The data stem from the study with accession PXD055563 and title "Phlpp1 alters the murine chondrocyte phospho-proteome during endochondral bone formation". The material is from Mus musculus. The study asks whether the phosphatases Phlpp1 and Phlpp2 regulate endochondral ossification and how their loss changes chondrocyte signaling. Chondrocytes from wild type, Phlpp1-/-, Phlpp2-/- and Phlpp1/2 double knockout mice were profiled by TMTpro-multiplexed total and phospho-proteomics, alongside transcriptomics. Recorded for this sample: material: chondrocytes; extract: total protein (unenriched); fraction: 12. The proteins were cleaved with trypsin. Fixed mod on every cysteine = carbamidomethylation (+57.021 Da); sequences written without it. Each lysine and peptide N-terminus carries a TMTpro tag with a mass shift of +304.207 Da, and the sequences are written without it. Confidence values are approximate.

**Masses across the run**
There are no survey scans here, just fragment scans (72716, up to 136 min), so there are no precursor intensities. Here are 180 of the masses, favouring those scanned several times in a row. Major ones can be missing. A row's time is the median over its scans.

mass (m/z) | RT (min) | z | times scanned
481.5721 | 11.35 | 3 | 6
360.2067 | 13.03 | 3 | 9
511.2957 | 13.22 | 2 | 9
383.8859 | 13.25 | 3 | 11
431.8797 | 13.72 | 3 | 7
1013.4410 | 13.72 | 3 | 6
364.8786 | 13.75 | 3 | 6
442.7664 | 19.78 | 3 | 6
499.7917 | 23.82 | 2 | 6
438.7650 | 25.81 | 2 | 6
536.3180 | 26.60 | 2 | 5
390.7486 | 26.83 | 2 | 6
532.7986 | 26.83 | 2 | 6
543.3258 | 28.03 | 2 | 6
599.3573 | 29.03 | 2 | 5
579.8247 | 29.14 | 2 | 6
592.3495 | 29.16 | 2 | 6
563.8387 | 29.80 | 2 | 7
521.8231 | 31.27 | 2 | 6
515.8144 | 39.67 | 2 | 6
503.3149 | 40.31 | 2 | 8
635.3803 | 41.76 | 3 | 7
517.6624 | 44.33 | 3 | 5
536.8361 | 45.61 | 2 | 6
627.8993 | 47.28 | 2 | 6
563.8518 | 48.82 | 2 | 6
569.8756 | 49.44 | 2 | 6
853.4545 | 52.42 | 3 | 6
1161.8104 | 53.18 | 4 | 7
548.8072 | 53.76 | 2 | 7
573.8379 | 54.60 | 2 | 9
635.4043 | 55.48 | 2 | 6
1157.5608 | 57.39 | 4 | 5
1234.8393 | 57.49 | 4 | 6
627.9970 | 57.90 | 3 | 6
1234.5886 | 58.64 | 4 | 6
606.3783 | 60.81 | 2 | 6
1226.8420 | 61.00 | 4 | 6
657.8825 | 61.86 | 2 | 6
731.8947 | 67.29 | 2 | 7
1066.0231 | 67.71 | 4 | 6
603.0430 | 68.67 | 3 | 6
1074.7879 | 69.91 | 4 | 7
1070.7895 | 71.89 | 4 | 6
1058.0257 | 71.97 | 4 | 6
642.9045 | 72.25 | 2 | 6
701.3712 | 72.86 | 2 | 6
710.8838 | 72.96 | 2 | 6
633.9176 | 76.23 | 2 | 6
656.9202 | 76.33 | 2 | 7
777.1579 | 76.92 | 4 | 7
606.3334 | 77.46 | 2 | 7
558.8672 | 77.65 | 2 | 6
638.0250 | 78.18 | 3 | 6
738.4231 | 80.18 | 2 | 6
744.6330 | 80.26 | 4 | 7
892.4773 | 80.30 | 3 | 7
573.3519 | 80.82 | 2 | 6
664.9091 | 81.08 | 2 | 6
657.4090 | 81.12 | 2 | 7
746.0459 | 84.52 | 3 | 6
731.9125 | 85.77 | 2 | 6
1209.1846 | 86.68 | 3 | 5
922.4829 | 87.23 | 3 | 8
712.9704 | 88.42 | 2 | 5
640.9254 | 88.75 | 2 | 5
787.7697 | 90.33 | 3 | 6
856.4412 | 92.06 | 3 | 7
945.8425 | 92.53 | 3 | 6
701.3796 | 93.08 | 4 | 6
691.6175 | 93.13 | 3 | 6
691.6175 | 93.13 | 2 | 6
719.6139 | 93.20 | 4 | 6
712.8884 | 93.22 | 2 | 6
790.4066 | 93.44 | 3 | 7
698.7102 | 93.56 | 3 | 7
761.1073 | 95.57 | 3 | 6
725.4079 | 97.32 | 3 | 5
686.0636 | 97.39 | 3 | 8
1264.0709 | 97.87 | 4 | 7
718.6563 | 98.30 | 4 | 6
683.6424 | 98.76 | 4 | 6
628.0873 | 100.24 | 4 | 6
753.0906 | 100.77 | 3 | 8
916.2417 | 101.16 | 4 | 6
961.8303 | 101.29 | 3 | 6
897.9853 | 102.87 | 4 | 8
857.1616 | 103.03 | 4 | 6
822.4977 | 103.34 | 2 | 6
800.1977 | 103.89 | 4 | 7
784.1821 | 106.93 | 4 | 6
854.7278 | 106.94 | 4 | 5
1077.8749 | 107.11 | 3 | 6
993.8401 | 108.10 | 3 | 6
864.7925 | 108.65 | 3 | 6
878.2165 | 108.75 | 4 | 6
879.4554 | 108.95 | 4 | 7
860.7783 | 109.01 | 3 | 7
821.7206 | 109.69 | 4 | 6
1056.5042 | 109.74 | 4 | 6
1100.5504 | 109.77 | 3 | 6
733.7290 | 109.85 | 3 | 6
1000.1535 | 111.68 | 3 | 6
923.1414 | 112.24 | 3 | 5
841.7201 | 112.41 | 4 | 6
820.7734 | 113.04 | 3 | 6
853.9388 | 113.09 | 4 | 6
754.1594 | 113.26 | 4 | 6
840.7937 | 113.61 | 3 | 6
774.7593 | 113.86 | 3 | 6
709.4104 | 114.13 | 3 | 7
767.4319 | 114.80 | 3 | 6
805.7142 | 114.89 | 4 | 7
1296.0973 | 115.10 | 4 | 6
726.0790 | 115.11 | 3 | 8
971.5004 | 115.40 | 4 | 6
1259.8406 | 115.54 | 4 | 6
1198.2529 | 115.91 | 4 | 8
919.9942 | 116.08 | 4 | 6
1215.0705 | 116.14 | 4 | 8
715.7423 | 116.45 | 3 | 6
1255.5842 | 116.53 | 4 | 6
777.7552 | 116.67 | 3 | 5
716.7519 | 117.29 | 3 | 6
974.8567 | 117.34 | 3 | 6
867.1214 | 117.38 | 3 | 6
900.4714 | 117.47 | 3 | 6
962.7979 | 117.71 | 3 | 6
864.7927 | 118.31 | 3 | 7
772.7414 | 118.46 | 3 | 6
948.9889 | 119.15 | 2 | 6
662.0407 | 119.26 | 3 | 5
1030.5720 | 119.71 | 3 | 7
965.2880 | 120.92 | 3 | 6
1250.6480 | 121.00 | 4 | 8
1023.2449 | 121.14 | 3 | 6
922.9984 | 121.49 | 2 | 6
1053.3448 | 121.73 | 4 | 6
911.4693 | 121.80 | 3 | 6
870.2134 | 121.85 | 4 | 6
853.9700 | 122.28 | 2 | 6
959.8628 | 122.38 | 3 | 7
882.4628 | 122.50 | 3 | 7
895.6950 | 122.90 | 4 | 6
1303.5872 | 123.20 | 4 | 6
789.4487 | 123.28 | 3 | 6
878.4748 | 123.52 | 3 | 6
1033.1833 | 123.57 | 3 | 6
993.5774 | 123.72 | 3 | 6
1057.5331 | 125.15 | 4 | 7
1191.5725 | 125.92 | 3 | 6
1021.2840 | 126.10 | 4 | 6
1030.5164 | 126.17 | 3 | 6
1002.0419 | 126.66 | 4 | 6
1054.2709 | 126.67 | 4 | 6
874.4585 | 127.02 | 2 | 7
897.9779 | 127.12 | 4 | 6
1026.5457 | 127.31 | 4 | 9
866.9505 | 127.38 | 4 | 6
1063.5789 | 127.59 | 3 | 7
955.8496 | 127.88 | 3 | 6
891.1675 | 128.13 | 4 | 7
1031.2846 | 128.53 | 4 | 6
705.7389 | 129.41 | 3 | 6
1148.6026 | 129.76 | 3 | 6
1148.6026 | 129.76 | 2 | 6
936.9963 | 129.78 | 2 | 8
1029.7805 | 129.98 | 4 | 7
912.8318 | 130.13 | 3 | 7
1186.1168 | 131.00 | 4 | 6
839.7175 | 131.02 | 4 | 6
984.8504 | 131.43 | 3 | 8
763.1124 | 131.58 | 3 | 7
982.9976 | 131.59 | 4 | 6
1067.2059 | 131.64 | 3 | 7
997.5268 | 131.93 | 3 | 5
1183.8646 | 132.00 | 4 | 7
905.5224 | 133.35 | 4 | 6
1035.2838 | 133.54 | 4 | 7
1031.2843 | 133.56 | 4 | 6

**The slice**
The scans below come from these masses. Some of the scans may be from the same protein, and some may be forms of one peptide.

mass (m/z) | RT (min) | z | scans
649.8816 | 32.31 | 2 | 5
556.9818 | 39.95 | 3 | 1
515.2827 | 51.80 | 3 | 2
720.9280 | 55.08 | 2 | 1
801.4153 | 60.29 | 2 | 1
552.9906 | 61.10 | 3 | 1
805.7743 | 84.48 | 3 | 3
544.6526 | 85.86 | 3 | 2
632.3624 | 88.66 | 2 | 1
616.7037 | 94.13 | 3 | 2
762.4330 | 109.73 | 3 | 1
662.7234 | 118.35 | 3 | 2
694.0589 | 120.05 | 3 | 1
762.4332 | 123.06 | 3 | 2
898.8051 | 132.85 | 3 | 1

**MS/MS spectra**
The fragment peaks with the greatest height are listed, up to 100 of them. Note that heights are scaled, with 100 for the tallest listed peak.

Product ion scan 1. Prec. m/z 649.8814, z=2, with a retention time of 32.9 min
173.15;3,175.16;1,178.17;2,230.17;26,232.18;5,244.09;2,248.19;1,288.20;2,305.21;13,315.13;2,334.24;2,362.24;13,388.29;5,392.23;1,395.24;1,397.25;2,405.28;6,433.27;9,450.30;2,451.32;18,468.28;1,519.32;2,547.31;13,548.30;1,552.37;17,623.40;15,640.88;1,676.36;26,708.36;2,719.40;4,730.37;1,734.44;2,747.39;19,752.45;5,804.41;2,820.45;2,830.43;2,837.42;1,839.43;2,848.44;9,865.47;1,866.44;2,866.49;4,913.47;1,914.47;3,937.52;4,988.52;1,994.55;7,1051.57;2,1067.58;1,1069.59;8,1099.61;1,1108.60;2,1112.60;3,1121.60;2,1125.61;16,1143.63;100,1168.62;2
Interpreted peaks: 451.32: y1; 552.37: y2; 623.40: y3; 752.45: y4; 866.49: y5; 937.52: y6; 362.24: b1; 433.27: b2; 547.31: b3; 676.36: b4; 747.39: b5; 848.44: b6; 734.44: y4-H2O; 730.37: b5-NH3; 830.43: b6-H2O; 334.24: a1; 405.28: a2; 519.32: a3; 719.40: a5; 820.45: a6; 640.88: p-H2O 2+; 244.09: int NE; 315.13: int ANE; 305.21: whole tag
Peptide call: GANEATK [99%]

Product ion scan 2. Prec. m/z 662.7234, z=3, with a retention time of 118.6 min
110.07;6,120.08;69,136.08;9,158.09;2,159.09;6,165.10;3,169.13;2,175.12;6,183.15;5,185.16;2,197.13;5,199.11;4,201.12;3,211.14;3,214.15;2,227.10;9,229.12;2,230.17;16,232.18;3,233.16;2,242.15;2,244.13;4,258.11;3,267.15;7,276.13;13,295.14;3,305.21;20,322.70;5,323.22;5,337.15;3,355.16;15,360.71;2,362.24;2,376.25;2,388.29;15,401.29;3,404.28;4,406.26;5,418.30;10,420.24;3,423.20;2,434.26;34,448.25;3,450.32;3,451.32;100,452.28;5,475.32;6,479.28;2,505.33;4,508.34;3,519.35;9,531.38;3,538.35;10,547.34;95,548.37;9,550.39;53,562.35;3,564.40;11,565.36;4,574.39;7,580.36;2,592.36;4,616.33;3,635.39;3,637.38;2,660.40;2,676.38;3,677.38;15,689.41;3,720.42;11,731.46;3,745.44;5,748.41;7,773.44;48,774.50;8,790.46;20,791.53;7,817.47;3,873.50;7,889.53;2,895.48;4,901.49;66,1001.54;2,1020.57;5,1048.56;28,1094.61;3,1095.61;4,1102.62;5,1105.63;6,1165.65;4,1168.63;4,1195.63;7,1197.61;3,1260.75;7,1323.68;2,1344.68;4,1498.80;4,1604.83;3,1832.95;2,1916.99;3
Interpreted peaks: 451.32: y1; 550.39: y2; 791.53: y4; 720.42: y9 2+; 434.26: b1; 547.34: b2; 773.44: b4; 901.49: b5; 1048.56: b6; 1195.63: b7; 1323.68: b8; 774.50: y4-NH3; 406.26: a1; 519.35: a2; 745.44: a4; 873.50: a5; 1020.57: a6; 183.15: int LP-CO; 199.11: int PE-CO; 211.14: int LP; 214.15: int QL-CO; 227.10: int PE; 242.15: int QL; 258.11: int EQ; 267.15: int FF-CO; 276.13: int QF; 295.14: int FF; 337.15: int PEQ-H2O; 355.16: int PEQ; 423.20: int QFF; 120.08: immonium F; 305.21: whole tag
Peptide call: ELPEQFFQLVK [99%]

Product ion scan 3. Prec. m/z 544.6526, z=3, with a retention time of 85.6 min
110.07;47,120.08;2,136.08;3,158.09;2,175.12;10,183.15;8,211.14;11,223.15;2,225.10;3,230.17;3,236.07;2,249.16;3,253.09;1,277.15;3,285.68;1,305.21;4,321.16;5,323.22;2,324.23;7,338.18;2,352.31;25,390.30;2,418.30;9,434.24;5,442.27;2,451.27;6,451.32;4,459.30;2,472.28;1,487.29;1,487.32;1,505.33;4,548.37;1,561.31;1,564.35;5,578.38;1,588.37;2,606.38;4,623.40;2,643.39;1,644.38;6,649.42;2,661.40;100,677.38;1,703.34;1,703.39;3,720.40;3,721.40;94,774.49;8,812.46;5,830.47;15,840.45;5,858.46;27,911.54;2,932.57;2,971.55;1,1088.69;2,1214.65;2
Interpreted peaks: 175.12: y1; 338.18: y2; 451.27: y3; 564.35: y4; 661.40: y5; 774.49: y6; 911.54: y7; 1214.65: y10; 418.30: b1; 505.33: b2; 606.38: b3; 721.40: b4; 858.46: b5; 971.55: b6; 158.09: y1-NH3; 321.16: y2-NH3; 434.24: y3-NH3; 644.38: y5-NH3; 487.32: b2-H2O; 588.37: b3-H2O; 703.39: b4-H2O; 840.45: b5-H2O; 390.30: a1; 578.38: a3; 830.47: a5; 183.15: int IP-CO; 211.14: int IP; 225.10: int DH-CO; 249.16: int LY-CO; 253.09: int DH; 277.15: int LY; 324.23: int IPI; 487.29: int PILY; 110.07: immonium H; 136.08: immonium Y; 305.21: whole tag
Peptide call: LSTDHIPILYR [99%]

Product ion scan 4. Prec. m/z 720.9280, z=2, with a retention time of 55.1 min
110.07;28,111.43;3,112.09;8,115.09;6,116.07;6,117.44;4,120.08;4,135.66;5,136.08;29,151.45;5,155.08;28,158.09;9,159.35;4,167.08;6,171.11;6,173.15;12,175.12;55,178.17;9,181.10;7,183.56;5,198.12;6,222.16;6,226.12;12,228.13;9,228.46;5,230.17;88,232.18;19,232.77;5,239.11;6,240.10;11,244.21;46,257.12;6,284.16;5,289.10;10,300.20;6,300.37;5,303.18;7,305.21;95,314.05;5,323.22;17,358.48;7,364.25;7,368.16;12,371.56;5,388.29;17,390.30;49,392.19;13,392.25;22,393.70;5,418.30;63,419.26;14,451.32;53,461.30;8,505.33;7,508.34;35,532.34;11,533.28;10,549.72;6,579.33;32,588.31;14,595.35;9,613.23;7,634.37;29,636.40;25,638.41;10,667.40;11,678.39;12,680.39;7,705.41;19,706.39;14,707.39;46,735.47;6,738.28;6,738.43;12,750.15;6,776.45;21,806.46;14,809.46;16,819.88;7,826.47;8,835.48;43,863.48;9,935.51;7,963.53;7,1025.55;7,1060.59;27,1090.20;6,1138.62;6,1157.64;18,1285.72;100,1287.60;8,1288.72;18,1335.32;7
Interpreted peaks: 451.32: y1; 508.34: y2; 636.40: y3; 735.47: y4; 418.30: b1; 706.39: b3; 390.30: a1; 678.39: a3; 305.21: whole tag
Peptide call: ICQVQGK [35%]; alternatively something else [65%]

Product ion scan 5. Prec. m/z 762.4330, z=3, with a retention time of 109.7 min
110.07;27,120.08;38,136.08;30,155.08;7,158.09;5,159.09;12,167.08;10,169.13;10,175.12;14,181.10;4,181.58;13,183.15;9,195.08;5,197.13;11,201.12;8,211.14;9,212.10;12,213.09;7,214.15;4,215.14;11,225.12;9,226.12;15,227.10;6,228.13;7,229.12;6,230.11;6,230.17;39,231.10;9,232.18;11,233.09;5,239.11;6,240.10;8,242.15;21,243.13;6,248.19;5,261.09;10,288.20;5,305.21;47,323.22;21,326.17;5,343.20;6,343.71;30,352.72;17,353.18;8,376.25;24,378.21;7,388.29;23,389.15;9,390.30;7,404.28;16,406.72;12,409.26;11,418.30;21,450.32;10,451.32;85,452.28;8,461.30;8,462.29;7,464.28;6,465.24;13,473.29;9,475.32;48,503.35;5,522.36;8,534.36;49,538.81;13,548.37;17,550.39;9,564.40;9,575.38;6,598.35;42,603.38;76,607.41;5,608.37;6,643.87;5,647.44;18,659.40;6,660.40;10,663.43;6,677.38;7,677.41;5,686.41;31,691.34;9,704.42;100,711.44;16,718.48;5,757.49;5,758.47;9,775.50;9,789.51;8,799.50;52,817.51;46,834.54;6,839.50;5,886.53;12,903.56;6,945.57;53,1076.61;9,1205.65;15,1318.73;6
Interpreted peaks: 451.32: y1; 598.35: y2; 711.44: y3; 839.50: y4; 376.25: b1; 475.32: b2; 603.38: b3; 704.42: b4; 817.51: b5; 945.57: b6; 1076.61: b7; 1205.65: b8; 1318.73: b9; 534.36: y2-CH4SO; 647.44: y3-CH4SO; 775.50: y4-CH4SO; 903.56: y5-CH4SO; 686.41: b4-H2O; 799.50: b5-H2O; 575.38: a3; 789.51: a5; 343.20: int QTL; 389.15: int QME; 305.21: whole tag
Peptide call: AVQTLQMELQQIM(+15.99)K [99%]

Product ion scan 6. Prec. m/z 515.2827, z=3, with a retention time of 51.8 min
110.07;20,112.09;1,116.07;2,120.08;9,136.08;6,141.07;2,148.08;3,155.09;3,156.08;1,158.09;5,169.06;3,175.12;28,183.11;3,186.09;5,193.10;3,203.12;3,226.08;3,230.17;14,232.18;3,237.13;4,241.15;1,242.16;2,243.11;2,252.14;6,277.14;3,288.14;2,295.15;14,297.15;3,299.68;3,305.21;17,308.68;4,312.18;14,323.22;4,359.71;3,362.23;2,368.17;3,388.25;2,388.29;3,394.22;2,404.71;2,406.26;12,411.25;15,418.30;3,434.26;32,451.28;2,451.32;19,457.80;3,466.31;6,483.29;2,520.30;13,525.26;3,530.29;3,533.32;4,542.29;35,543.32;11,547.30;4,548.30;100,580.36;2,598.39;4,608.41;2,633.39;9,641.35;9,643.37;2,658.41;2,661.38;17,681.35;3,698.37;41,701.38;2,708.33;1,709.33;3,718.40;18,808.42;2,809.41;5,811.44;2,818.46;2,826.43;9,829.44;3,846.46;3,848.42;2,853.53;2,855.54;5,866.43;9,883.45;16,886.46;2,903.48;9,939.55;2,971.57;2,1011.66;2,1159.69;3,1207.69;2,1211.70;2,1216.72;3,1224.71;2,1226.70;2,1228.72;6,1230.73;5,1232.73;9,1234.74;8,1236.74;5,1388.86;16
Interpreted peaks: 175.12: y1; 312.18: y2; 411.25: y3; 542.29: y4; 641.35: y5; 698.37: y6; 826.43: y7; 883.45: y8; 434.26: b1; 548.30: b2; 661.38: b3; 718.40: b4; 846.46: b5; 903.48: b6; 158.09: y1-NH3; 295.15: y2-NH3; 394.22: y3-NH3; 525.26: y4-NH3; 681.35: y6-NH3; 809.41: y7-NH3; 866.43: y8-NH3; 530.29: b2-H2O; 643.37: b3-H2O; 701.38: b4-NH3; 829.44: b5-NH3; 886.46: b6-NH3; 406.26: a1; 520.30: a2; 633.39: a3; 818.46: a5; 186.09: int GQ; 237.13: int VH; 243.11: int GQG; 288.14: int GVM; 368.17: int MVH; 110.07: immonium H; 112.09: immonium R-NH3; 305.21: whole tag
Peptide call: ENLGQGVMVHR [99%]

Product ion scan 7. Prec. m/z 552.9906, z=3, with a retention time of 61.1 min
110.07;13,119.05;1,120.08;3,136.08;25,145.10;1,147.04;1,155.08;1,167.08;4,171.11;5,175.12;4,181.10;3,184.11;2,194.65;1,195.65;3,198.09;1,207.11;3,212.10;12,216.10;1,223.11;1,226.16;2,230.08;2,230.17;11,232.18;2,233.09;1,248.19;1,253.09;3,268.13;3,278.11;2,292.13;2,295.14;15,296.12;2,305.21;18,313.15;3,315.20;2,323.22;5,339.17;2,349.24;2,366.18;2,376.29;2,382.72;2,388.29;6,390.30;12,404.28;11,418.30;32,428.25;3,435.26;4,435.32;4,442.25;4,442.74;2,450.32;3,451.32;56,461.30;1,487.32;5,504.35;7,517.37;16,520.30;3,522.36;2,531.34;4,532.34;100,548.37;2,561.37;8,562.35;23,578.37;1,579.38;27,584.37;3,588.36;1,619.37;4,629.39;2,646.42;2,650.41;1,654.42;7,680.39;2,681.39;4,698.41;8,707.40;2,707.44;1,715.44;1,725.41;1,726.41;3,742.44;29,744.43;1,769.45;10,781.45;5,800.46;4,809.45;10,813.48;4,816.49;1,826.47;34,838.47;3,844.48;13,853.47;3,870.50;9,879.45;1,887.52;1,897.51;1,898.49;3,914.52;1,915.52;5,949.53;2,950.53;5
Interpreted peaks: 451.32: y1; 226.16: y1 2+; 579.38: y2; 742.44: y3; 813.48: y4; 914.52: y5; 418.30: b1; 532.34: b2; 629.39: b3; 844.48: b5; 915.52: b6; 561.37: y2-H2O; 562.35: y2-NH3; 725.41: y3-NH3; 726.41: b4-NH3; 826.47: b5-H2O; 897.51: b6-H2O; 898.49: b6-NH3; 390.30: a1; 504.35: a2; 816.49: a5; 887.52: a6; 184.11: int NP-CO; 198.09: int NT-H2O; 212.10: int NP; 216.10: int NT; 292.13: int YQ; 295.14: int PNT-H2O; 313.15: int PNT; 136.08: immonium Y; 305.21: whole tag
Peptide call: INPNTAYQK [99%]

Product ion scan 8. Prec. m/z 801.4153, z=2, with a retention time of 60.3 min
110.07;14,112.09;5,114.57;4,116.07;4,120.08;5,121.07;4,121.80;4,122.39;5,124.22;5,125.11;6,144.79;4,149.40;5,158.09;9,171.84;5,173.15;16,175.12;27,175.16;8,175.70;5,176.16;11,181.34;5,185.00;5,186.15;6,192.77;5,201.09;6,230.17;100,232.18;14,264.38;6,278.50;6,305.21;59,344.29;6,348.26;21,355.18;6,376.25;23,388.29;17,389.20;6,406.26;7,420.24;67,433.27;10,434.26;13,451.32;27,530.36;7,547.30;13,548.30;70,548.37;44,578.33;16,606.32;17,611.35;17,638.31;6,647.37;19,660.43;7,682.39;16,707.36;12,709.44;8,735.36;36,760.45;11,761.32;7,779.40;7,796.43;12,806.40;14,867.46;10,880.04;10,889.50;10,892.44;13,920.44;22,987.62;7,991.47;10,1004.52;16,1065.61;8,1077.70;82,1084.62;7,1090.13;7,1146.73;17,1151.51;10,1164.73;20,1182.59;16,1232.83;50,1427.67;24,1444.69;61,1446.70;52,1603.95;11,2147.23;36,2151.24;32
Interpreted peaks: 451.32: y1; 611.35: y2; 682.39: y3; 796.43: y4; 867.46: y5; 1182.59: y7; 420.24: b1; 606.32: b2; 735.36: b3; 806.40: b4; 920.44: b5; 991.47: b6; 1151.51: b7; 779.40: y4-NH3; 578.33: a2; 707.36: a3; 892.44: a5; 305.21: whole tag
Peptide call: DWEANACK [99%]

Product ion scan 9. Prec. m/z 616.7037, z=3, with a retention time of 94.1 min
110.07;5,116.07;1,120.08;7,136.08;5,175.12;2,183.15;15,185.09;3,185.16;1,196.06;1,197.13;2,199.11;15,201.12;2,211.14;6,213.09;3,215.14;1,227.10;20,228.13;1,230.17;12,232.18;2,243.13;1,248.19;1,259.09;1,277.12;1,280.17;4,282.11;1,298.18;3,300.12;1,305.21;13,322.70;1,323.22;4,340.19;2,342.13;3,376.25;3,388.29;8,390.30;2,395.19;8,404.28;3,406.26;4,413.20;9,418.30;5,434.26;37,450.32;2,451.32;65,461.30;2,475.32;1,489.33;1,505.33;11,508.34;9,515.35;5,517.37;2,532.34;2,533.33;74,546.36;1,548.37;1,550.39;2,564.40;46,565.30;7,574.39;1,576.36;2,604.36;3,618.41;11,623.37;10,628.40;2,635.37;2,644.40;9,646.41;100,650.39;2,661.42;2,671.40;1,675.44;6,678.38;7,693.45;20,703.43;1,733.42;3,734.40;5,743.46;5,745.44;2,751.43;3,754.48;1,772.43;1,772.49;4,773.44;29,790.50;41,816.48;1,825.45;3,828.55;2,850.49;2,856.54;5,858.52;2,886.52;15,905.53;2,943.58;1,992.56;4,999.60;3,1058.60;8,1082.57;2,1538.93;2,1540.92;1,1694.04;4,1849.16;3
Interpreted peaks: 451.32: y1; 564.40: y2; 693.45: y3; 790.50: y4; 905.53: y5; 992.56: y6; 434.26: b1; 533.33: b2; 646.41: b3; 743.46: b4; 856.54: b5; 943.58: b6; 1058.60: b7; 675.44: y3-H2O; 772.49: y4-H2O; 628.40: b3-H2O; 406.26: a1; 505.33: a2; 618.41: a3; 828.55: a5; 183.15: int IP-CO; 185.09: int DP-CO; 199.11: int PE-CO; 201.12: int IS; 211.14: int IP; 213.09: int DP; 215.14: int EL-CO; 227.10: int PE; 243.13: int EL; 280.17: int PIS-H2O; 282.11: int SDP-H2O; 298.18: int PIS; 300.12: int SDP; 340.19: int PEL; 342.13: int DPE; 413.20: int PISD; 305.21: whole tag
Peptide call: EVIPISDPELK [99%]

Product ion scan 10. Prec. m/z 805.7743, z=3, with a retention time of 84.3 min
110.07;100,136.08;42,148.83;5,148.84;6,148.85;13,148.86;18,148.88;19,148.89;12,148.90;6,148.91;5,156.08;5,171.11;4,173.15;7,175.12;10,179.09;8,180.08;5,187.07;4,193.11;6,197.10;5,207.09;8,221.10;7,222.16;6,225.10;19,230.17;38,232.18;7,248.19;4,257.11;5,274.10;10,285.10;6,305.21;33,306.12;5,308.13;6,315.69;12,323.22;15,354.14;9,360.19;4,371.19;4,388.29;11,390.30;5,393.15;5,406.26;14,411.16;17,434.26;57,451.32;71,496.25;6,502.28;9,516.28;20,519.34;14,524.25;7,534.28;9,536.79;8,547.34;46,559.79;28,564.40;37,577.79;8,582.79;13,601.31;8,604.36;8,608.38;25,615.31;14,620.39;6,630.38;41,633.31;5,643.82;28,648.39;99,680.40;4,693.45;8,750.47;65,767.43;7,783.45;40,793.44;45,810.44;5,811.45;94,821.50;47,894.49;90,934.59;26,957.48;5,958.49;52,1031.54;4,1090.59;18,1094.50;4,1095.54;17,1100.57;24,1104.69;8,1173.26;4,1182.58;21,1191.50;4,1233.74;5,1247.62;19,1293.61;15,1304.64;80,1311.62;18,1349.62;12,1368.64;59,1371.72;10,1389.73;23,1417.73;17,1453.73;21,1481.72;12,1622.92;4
Interpreted peaks: 451.32: y1; 564.40: y2; 693.45: y3; 750.47: y4; 821.50: y5; 934.59: y6; 1104.69: y8; 1233.74: y9; 434.26: b1; 547.34: b2; 648.39: b3; 811.45: b4; 958.49: b5; 1095.54: b6; 1182.58: b7; 1311.62: b8; 1368.64: b9; 1481.72: b10; 630.38: b3-H2O; 793.44: b4-H2O; 894.49: b5-CH4SO; 1031.54: b6-CH4SO; 582.79: b7-H2O 2+; 1247.62: b8-CH4SO; 1293.61: b8-H2O; 1304.64: b9-CH4SO; 1417.73: b10-CH4SO; 406.26: a1; 519.34: a2; 620.39: a3; 783.45: a4; 1453.73: a10; 171.11: int GI; 187.07: int EG; 197.10: int HS-CO; 207.09: int HS-H2O; 225.10: int HS; 257.11: int M(+15.99)H-CO; 274.10: int SEG; 285.10: int M(+15.99)H; 354.14: int HSE; 371.19: int LAGE; 411.16: int HSEG; 110.07: immonium H; 136.08: immonium Y; 305.21: whole tag
Peptide call: EITYM(+15.99)HSEGILAGELK [99%]

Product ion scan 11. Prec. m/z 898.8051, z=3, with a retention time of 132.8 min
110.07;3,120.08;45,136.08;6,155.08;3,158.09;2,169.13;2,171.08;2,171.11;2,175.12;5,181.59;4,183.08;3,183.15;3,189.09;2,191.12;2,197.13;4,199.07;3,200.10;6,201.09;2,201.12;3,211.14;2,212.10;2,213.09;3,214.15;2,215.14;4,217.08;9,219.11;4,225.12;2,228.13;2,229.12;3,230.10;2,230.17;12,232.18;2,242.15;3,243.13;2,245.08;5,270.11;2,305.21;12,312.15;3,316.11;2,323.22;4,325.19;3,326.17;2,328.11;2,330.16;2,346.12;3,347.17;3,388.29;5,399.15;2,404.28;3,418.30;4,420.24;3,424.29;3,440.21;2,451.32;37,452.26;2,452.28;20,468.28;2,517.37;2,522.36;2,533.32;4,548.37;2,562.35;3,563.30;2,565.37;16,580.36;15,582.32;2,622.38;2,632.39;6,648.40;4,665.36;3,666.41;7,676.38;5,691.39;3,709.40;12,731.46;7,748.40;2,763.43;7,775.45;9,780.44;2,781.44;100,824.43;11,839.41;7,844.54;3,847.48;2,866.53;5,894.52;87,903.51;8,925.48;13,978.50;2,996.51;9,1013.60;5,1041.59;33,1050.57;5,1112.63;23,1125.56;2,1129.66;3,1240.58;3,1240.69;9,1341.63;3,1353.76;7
Interpreted peaks: 451.32: y1; 580.36: y2; 709.40: y3; 824.43: y4; 925.48: y5; 996.51: y6; 1125.56: y7; 1240.58: y8; 1341.63: y9; 452.28: b1; 565.37: b2; 666.41: b3; 781.44: b4; 894.52: b5; 1041.59: b6; 1112.63: b7; 1240.69: b8; 1353.76: b9; 562.35: y2-H2O; 691.39: y3-H2O; 978.50: y6-H2O; 648.40: b3-H2O; 763.43: b4-H2O; 424.29: a1; 866.53: a5; 1013.60: a6; 183.08: int EA-H2O; 189.09: int TD-CO; 191.12: int FA-CO; 197.13: int LT-H2O; 199.07: int TD-H2O; 200.10: int AQ; 201.09: int EA; 201.12: int DL-CO; 214.15: int QL-CO; 215.14: int LT; 217.08: int TD; 219.11: int FA; 229.12: int DL; 242.15: int QL; 245.08: int DE; 312.15: int LTD-H2O; 316.11: int DEA; 328.11: int TDE-H2O; 330.16: int LTD; 346.12: int TDE; 347.17: int FAQ; 120.08: immonium F; 305.21: whole tag
Peptide call: FLTDLFAQLTDEATDEEK [99%]

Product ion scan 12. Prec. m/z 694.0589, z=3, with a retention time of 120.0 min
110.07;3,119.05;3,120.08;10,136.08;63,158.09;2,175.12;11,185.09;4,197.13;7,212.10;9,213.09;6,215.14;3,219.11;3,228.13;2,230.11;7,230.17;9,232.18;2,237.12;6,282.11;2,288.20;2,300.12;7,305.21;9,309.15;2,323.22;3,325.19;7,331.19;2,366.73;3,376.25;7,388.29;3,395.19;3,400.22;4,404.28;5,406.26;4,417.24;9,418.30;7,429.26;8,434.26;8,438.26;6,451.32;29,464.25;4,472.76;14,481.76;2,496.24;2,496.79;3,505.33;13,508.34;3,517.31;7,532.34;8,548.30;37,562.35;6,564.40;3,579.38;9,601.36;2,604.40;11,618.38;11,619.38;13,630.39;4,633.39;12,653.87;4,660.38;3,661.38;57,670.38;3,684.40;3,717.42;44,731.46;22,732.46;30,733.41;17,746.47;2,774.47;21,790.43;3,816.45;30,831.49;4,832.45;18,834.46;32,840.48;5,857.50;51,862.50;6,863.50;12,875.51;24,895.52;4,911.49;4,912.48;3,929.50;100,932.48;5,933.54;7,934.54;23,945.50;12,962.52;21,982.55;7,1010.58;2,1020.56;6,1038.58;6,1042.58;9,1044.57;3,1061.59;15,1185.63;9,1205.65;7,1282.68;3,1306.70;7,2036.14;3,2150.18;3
Interpreted peaks: 175.12: y1; 288.20: y2; 517.31: y4; 630.39: y5; 717.42: y6; 832.45: y7; 929.50: y8; 1042.58: y9; 1205.65: y10; 1306.70: y11; 434.26: b1; 548.30: b2; 661.38: b3; 774.47: b4; 875.51: b5; 1038.58: b6; 158.09: y1-NH3; 911.49: y8-H2O; 912.48: y8-NH3; 857.50: b5-H2O; 1020.56: b6-H2O; 406.26: a1; 633.39: a3; 746.47: a4; 1010.58: a6; 185.09: int PD-CO; 197.13: int LT-H2O; 212.10: int TQ-H2O; 213.09: int PD; 215.14: int LT; 228.13: int NL; 230.11: int TQ; 282.11: int PDS-H2O; 300.12: int PDS; 136.08: immonium Y; 305.21: whole tag
Peptide call: ENLLTYLPDSLTQLR [99%]

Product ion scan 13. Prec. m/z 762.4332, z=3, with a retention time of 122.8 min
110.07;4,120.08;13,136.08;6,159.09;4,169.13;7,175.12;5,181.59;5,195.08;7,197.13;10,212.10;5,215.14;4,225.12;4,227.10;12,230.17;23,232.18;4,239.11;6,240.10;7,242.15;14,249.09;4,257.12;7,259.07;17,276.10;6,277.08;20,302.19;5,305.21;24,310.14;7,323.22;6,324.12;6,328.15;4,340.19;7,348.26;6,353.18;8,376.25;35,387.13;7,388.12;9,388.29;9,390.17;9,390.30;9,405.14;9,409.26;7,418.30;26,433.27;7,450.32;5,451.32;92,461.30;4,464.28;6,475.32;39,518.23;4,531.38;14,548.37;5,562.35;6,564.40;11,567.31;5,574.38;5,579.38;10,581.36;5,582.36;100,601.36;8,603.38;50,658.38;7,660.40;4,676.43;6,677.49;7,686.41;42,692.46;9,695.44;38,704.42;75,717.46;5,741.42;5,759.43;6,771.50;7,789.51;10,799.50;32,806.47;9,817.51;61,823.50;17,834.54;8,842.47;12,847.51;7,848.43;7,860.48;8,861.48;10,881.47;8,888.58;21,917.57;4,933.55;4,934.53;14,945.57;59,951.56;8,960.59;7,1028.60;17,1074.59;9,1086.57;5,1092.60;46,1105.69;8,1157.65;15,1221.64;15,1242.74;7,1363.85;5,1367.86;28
Same precursor as scan 5, but 13 min later. A modification may sit on another residue here, which would move the fragments between the two sites. Recurring here: scan 5's b1, b2, b3, b4, b5, b6 and y1.
Interpreted peaks: 451.32: y1; 582.36: y2; 695.44: y3; 823.50: y4; 951.56: y5; 376.25: b1; 475.32: b2; 603.38: b3; 704.42: b4; 817.51: b5; 945.57: b6; 1092.60: b7; 1221.64: b8; 806.47: y4-NH3; 934.53: y5-NH3; 686.41: b4-H2O; 799.50: b5-H2O; 1028.60: b7-CH4SO; 1074.59: b7-H2O; 1157.65: b8-CH4SO; 348.26: a1; 676.43: a4; 789.51: a5; 917.57: a6; 197.13: int TL-H2O; 215.14: int TL; 242.15: int LQ; 249.09: int M(+15.99)E-CO; 257.12: int QQ; 259.07: int M(+15.99)E-H2O; 276.10: int QM(+15.99); 277.08: int M(+15.99)E; 387.13: int QM(+15.99)E-H2O; 390.17: int M(+15.99)EL; 405.14: int QM(+15.99)E; 518.23: int LQM(+15.99)E; 305.21: whole tag
Peptide call: AVQTLQM(+15.99)ELQQIMK [99%]

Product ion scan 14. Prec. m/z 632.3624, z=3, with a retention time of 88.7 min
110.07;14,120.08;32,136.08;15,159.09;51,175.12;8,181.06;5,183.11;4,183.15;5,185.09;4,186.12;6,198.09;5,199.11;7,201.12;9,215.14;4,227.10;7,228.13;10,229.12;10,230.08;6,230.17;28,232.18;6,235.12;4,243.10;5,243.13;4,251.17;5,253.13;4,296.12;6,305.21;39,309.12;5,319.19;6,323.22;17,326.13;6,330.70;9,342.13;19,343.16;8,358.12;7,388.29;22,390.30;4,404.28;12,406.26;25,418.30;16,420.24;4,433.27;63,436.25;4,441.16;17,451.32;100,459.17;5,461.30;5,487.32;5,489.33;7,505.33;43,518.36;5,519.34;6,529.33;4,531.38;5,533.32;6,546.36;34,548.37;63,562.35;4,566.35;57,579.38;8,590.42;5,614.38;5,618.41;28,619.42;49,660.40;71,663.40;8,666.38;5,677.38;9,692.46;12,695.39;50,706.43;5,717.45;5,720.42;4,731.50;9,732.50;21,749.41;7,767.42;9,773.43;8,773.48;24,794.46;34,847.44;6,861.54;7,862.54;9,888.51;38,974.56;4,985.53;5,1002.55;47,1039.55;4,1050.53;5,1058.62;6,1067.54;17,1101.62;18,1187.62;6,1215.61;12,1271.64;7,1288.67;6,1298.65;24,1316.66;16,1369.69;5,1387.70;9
Interpreted peaks: 451.32: y1; 566.35: y2; 695.39: y3; 794.46: y4; 433.27: b1; 546.36: b2; 660.40: b3; 773.48: b4; 888.51: b5; 1002.55: b6; 1101.62: b7; 677.38: y3-H2O; 529.33: b2-NH3; 985.53: b6-NH3; 518.36: a2; 974.56: a6; 343.16: int NLD; 305.21: whole tag
Peptide call: QLNLDNVVEDK [99%]
Likely co-fragmented peptide: TPYTIM(+15.99)FGPDK [z=3] - 663.40: y3; 666.38: b3; 720.42: y4; 767.42: b4

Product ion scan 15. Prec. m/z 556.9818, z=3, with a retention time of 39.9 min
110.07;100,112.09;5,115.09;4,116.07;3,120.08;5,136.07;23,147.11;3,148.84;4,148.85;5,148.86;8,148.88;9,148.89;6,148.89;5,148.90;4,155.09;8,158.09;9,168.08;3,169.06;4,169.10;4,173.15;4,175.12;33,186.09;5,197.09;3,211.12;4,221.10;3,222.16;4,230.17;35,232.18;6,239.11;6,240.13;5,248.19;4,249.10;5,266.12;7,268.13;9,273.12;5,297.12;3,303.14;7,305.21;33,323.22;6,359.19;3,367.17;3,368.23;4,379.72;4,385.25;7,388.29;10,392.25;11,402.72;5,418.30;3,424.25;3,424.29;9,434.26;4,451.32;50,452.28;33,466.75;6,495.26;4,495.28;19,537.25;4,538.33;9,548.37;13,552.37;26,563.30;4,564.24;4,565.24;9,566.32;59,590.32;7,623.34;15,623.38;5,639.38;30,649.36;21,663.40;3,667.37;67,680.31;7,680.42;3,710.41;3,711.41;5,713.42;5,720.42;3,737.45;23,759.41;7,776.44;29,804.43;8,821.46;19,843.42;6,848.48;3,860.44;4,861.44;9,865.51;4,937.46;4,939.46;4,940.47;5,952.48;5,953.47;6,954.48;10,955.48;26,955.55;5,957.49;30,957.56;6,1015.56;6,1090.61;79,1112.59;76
Interpreted peaks: 451.32: y1; 552.37: y2; 680.42: y3; 737.45: y4; 865.51: y5; 452.28: b1; 566.32: b2; 667.37: b3; 804.43: b4; 402.72: b4 2+; 466.75: b5 2+; 495.26: b6 2+; 663.40: y3-NH3; 720.42: y4-NH3; 848.48: y5-NH3; 424.25: y5-H2O 2+; 649.36: b3-H2O; 424.29: a1; 538.33: a2; 639.38: a3; 776.44: a4; 367.17: int THQ; 110.07: immonium H; 120.08: immonium F; 305.21: whole tag
Peptide call: FNTHQGQTK [99%]

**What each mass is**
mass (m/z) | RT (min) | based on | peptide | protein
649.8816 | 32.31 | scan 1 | GANEATK | Snu13
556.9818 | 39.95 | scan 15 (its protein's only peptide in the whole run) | FNTHQGQTK | Mvd (rests on one peptide)
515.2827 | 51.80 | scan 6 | ENLGQGVMVHR | Ephx1
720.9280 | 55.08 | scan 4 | ICQVQGK (only a guess) | Ppp4r3a (or a close relative), if the peptide is right
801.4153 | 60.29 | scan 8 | DWEANACK | Gfpt1
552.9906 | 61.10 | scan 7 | INPNTAYQK | Ppp4r3a (or a close relative)
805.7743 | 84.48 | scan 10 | EITYM(+15.99)HSEGILAGELK | Gfpt1 (or a close relative)
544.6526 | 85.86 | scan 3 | LSTDHIPILYR | Gfpt1
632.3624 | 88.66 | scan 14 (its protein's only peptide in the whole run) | QLNLDNVVEDK | Orc4 (rests on one peptide)
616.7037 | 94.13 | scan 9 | EVIPISDPELK | Ppp4r3a
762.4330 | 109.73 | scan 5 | AVQTLQMELQQIM(+15.99)K | Gfpt1
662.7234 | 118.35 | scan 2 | ELPEQFFQLVK | Lrrc1
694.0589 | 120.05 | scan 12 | ENLLTYLPDSLTQLR | Lrrc1
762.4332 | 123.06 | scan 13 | AVQTLQM(+15.99)ELQQIMK | Gfpt1
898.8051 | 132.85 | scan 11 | FLTDLFAQLTDEATDEEK | Ppp4r3a

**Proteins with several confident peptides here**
- Scans 2 and 12: 2 peptides of Leucine-rich repeat-containing protein 1 (Lrrc1, Q80VQ1). These scans cover residues 50-60 and 160-174 of its 524 residues.
- Scans 3, 5, 8, 10 and 13: 4 peptides of Glutamine--fructose-6-phosphate aminotransferase [isomerizing] 1 (Gfpt1, P47856). These scans cover residues 49-56, 217-227, 321-334 and 577-592 of its 697 residues. 1 of the peptides could also come from a close relative.
- Scans 7, 9 and 11: 3 peptides of Serine/threonine-protein phosphatase 4 regulatory subunit 3A (Ppp4r3a, Q6P2K6). These scans cover residues 56-64, 248-258 and 310-327 of its 820 residues. 1 of the peptides could also come from a close relative. Scan 4 may belong here too.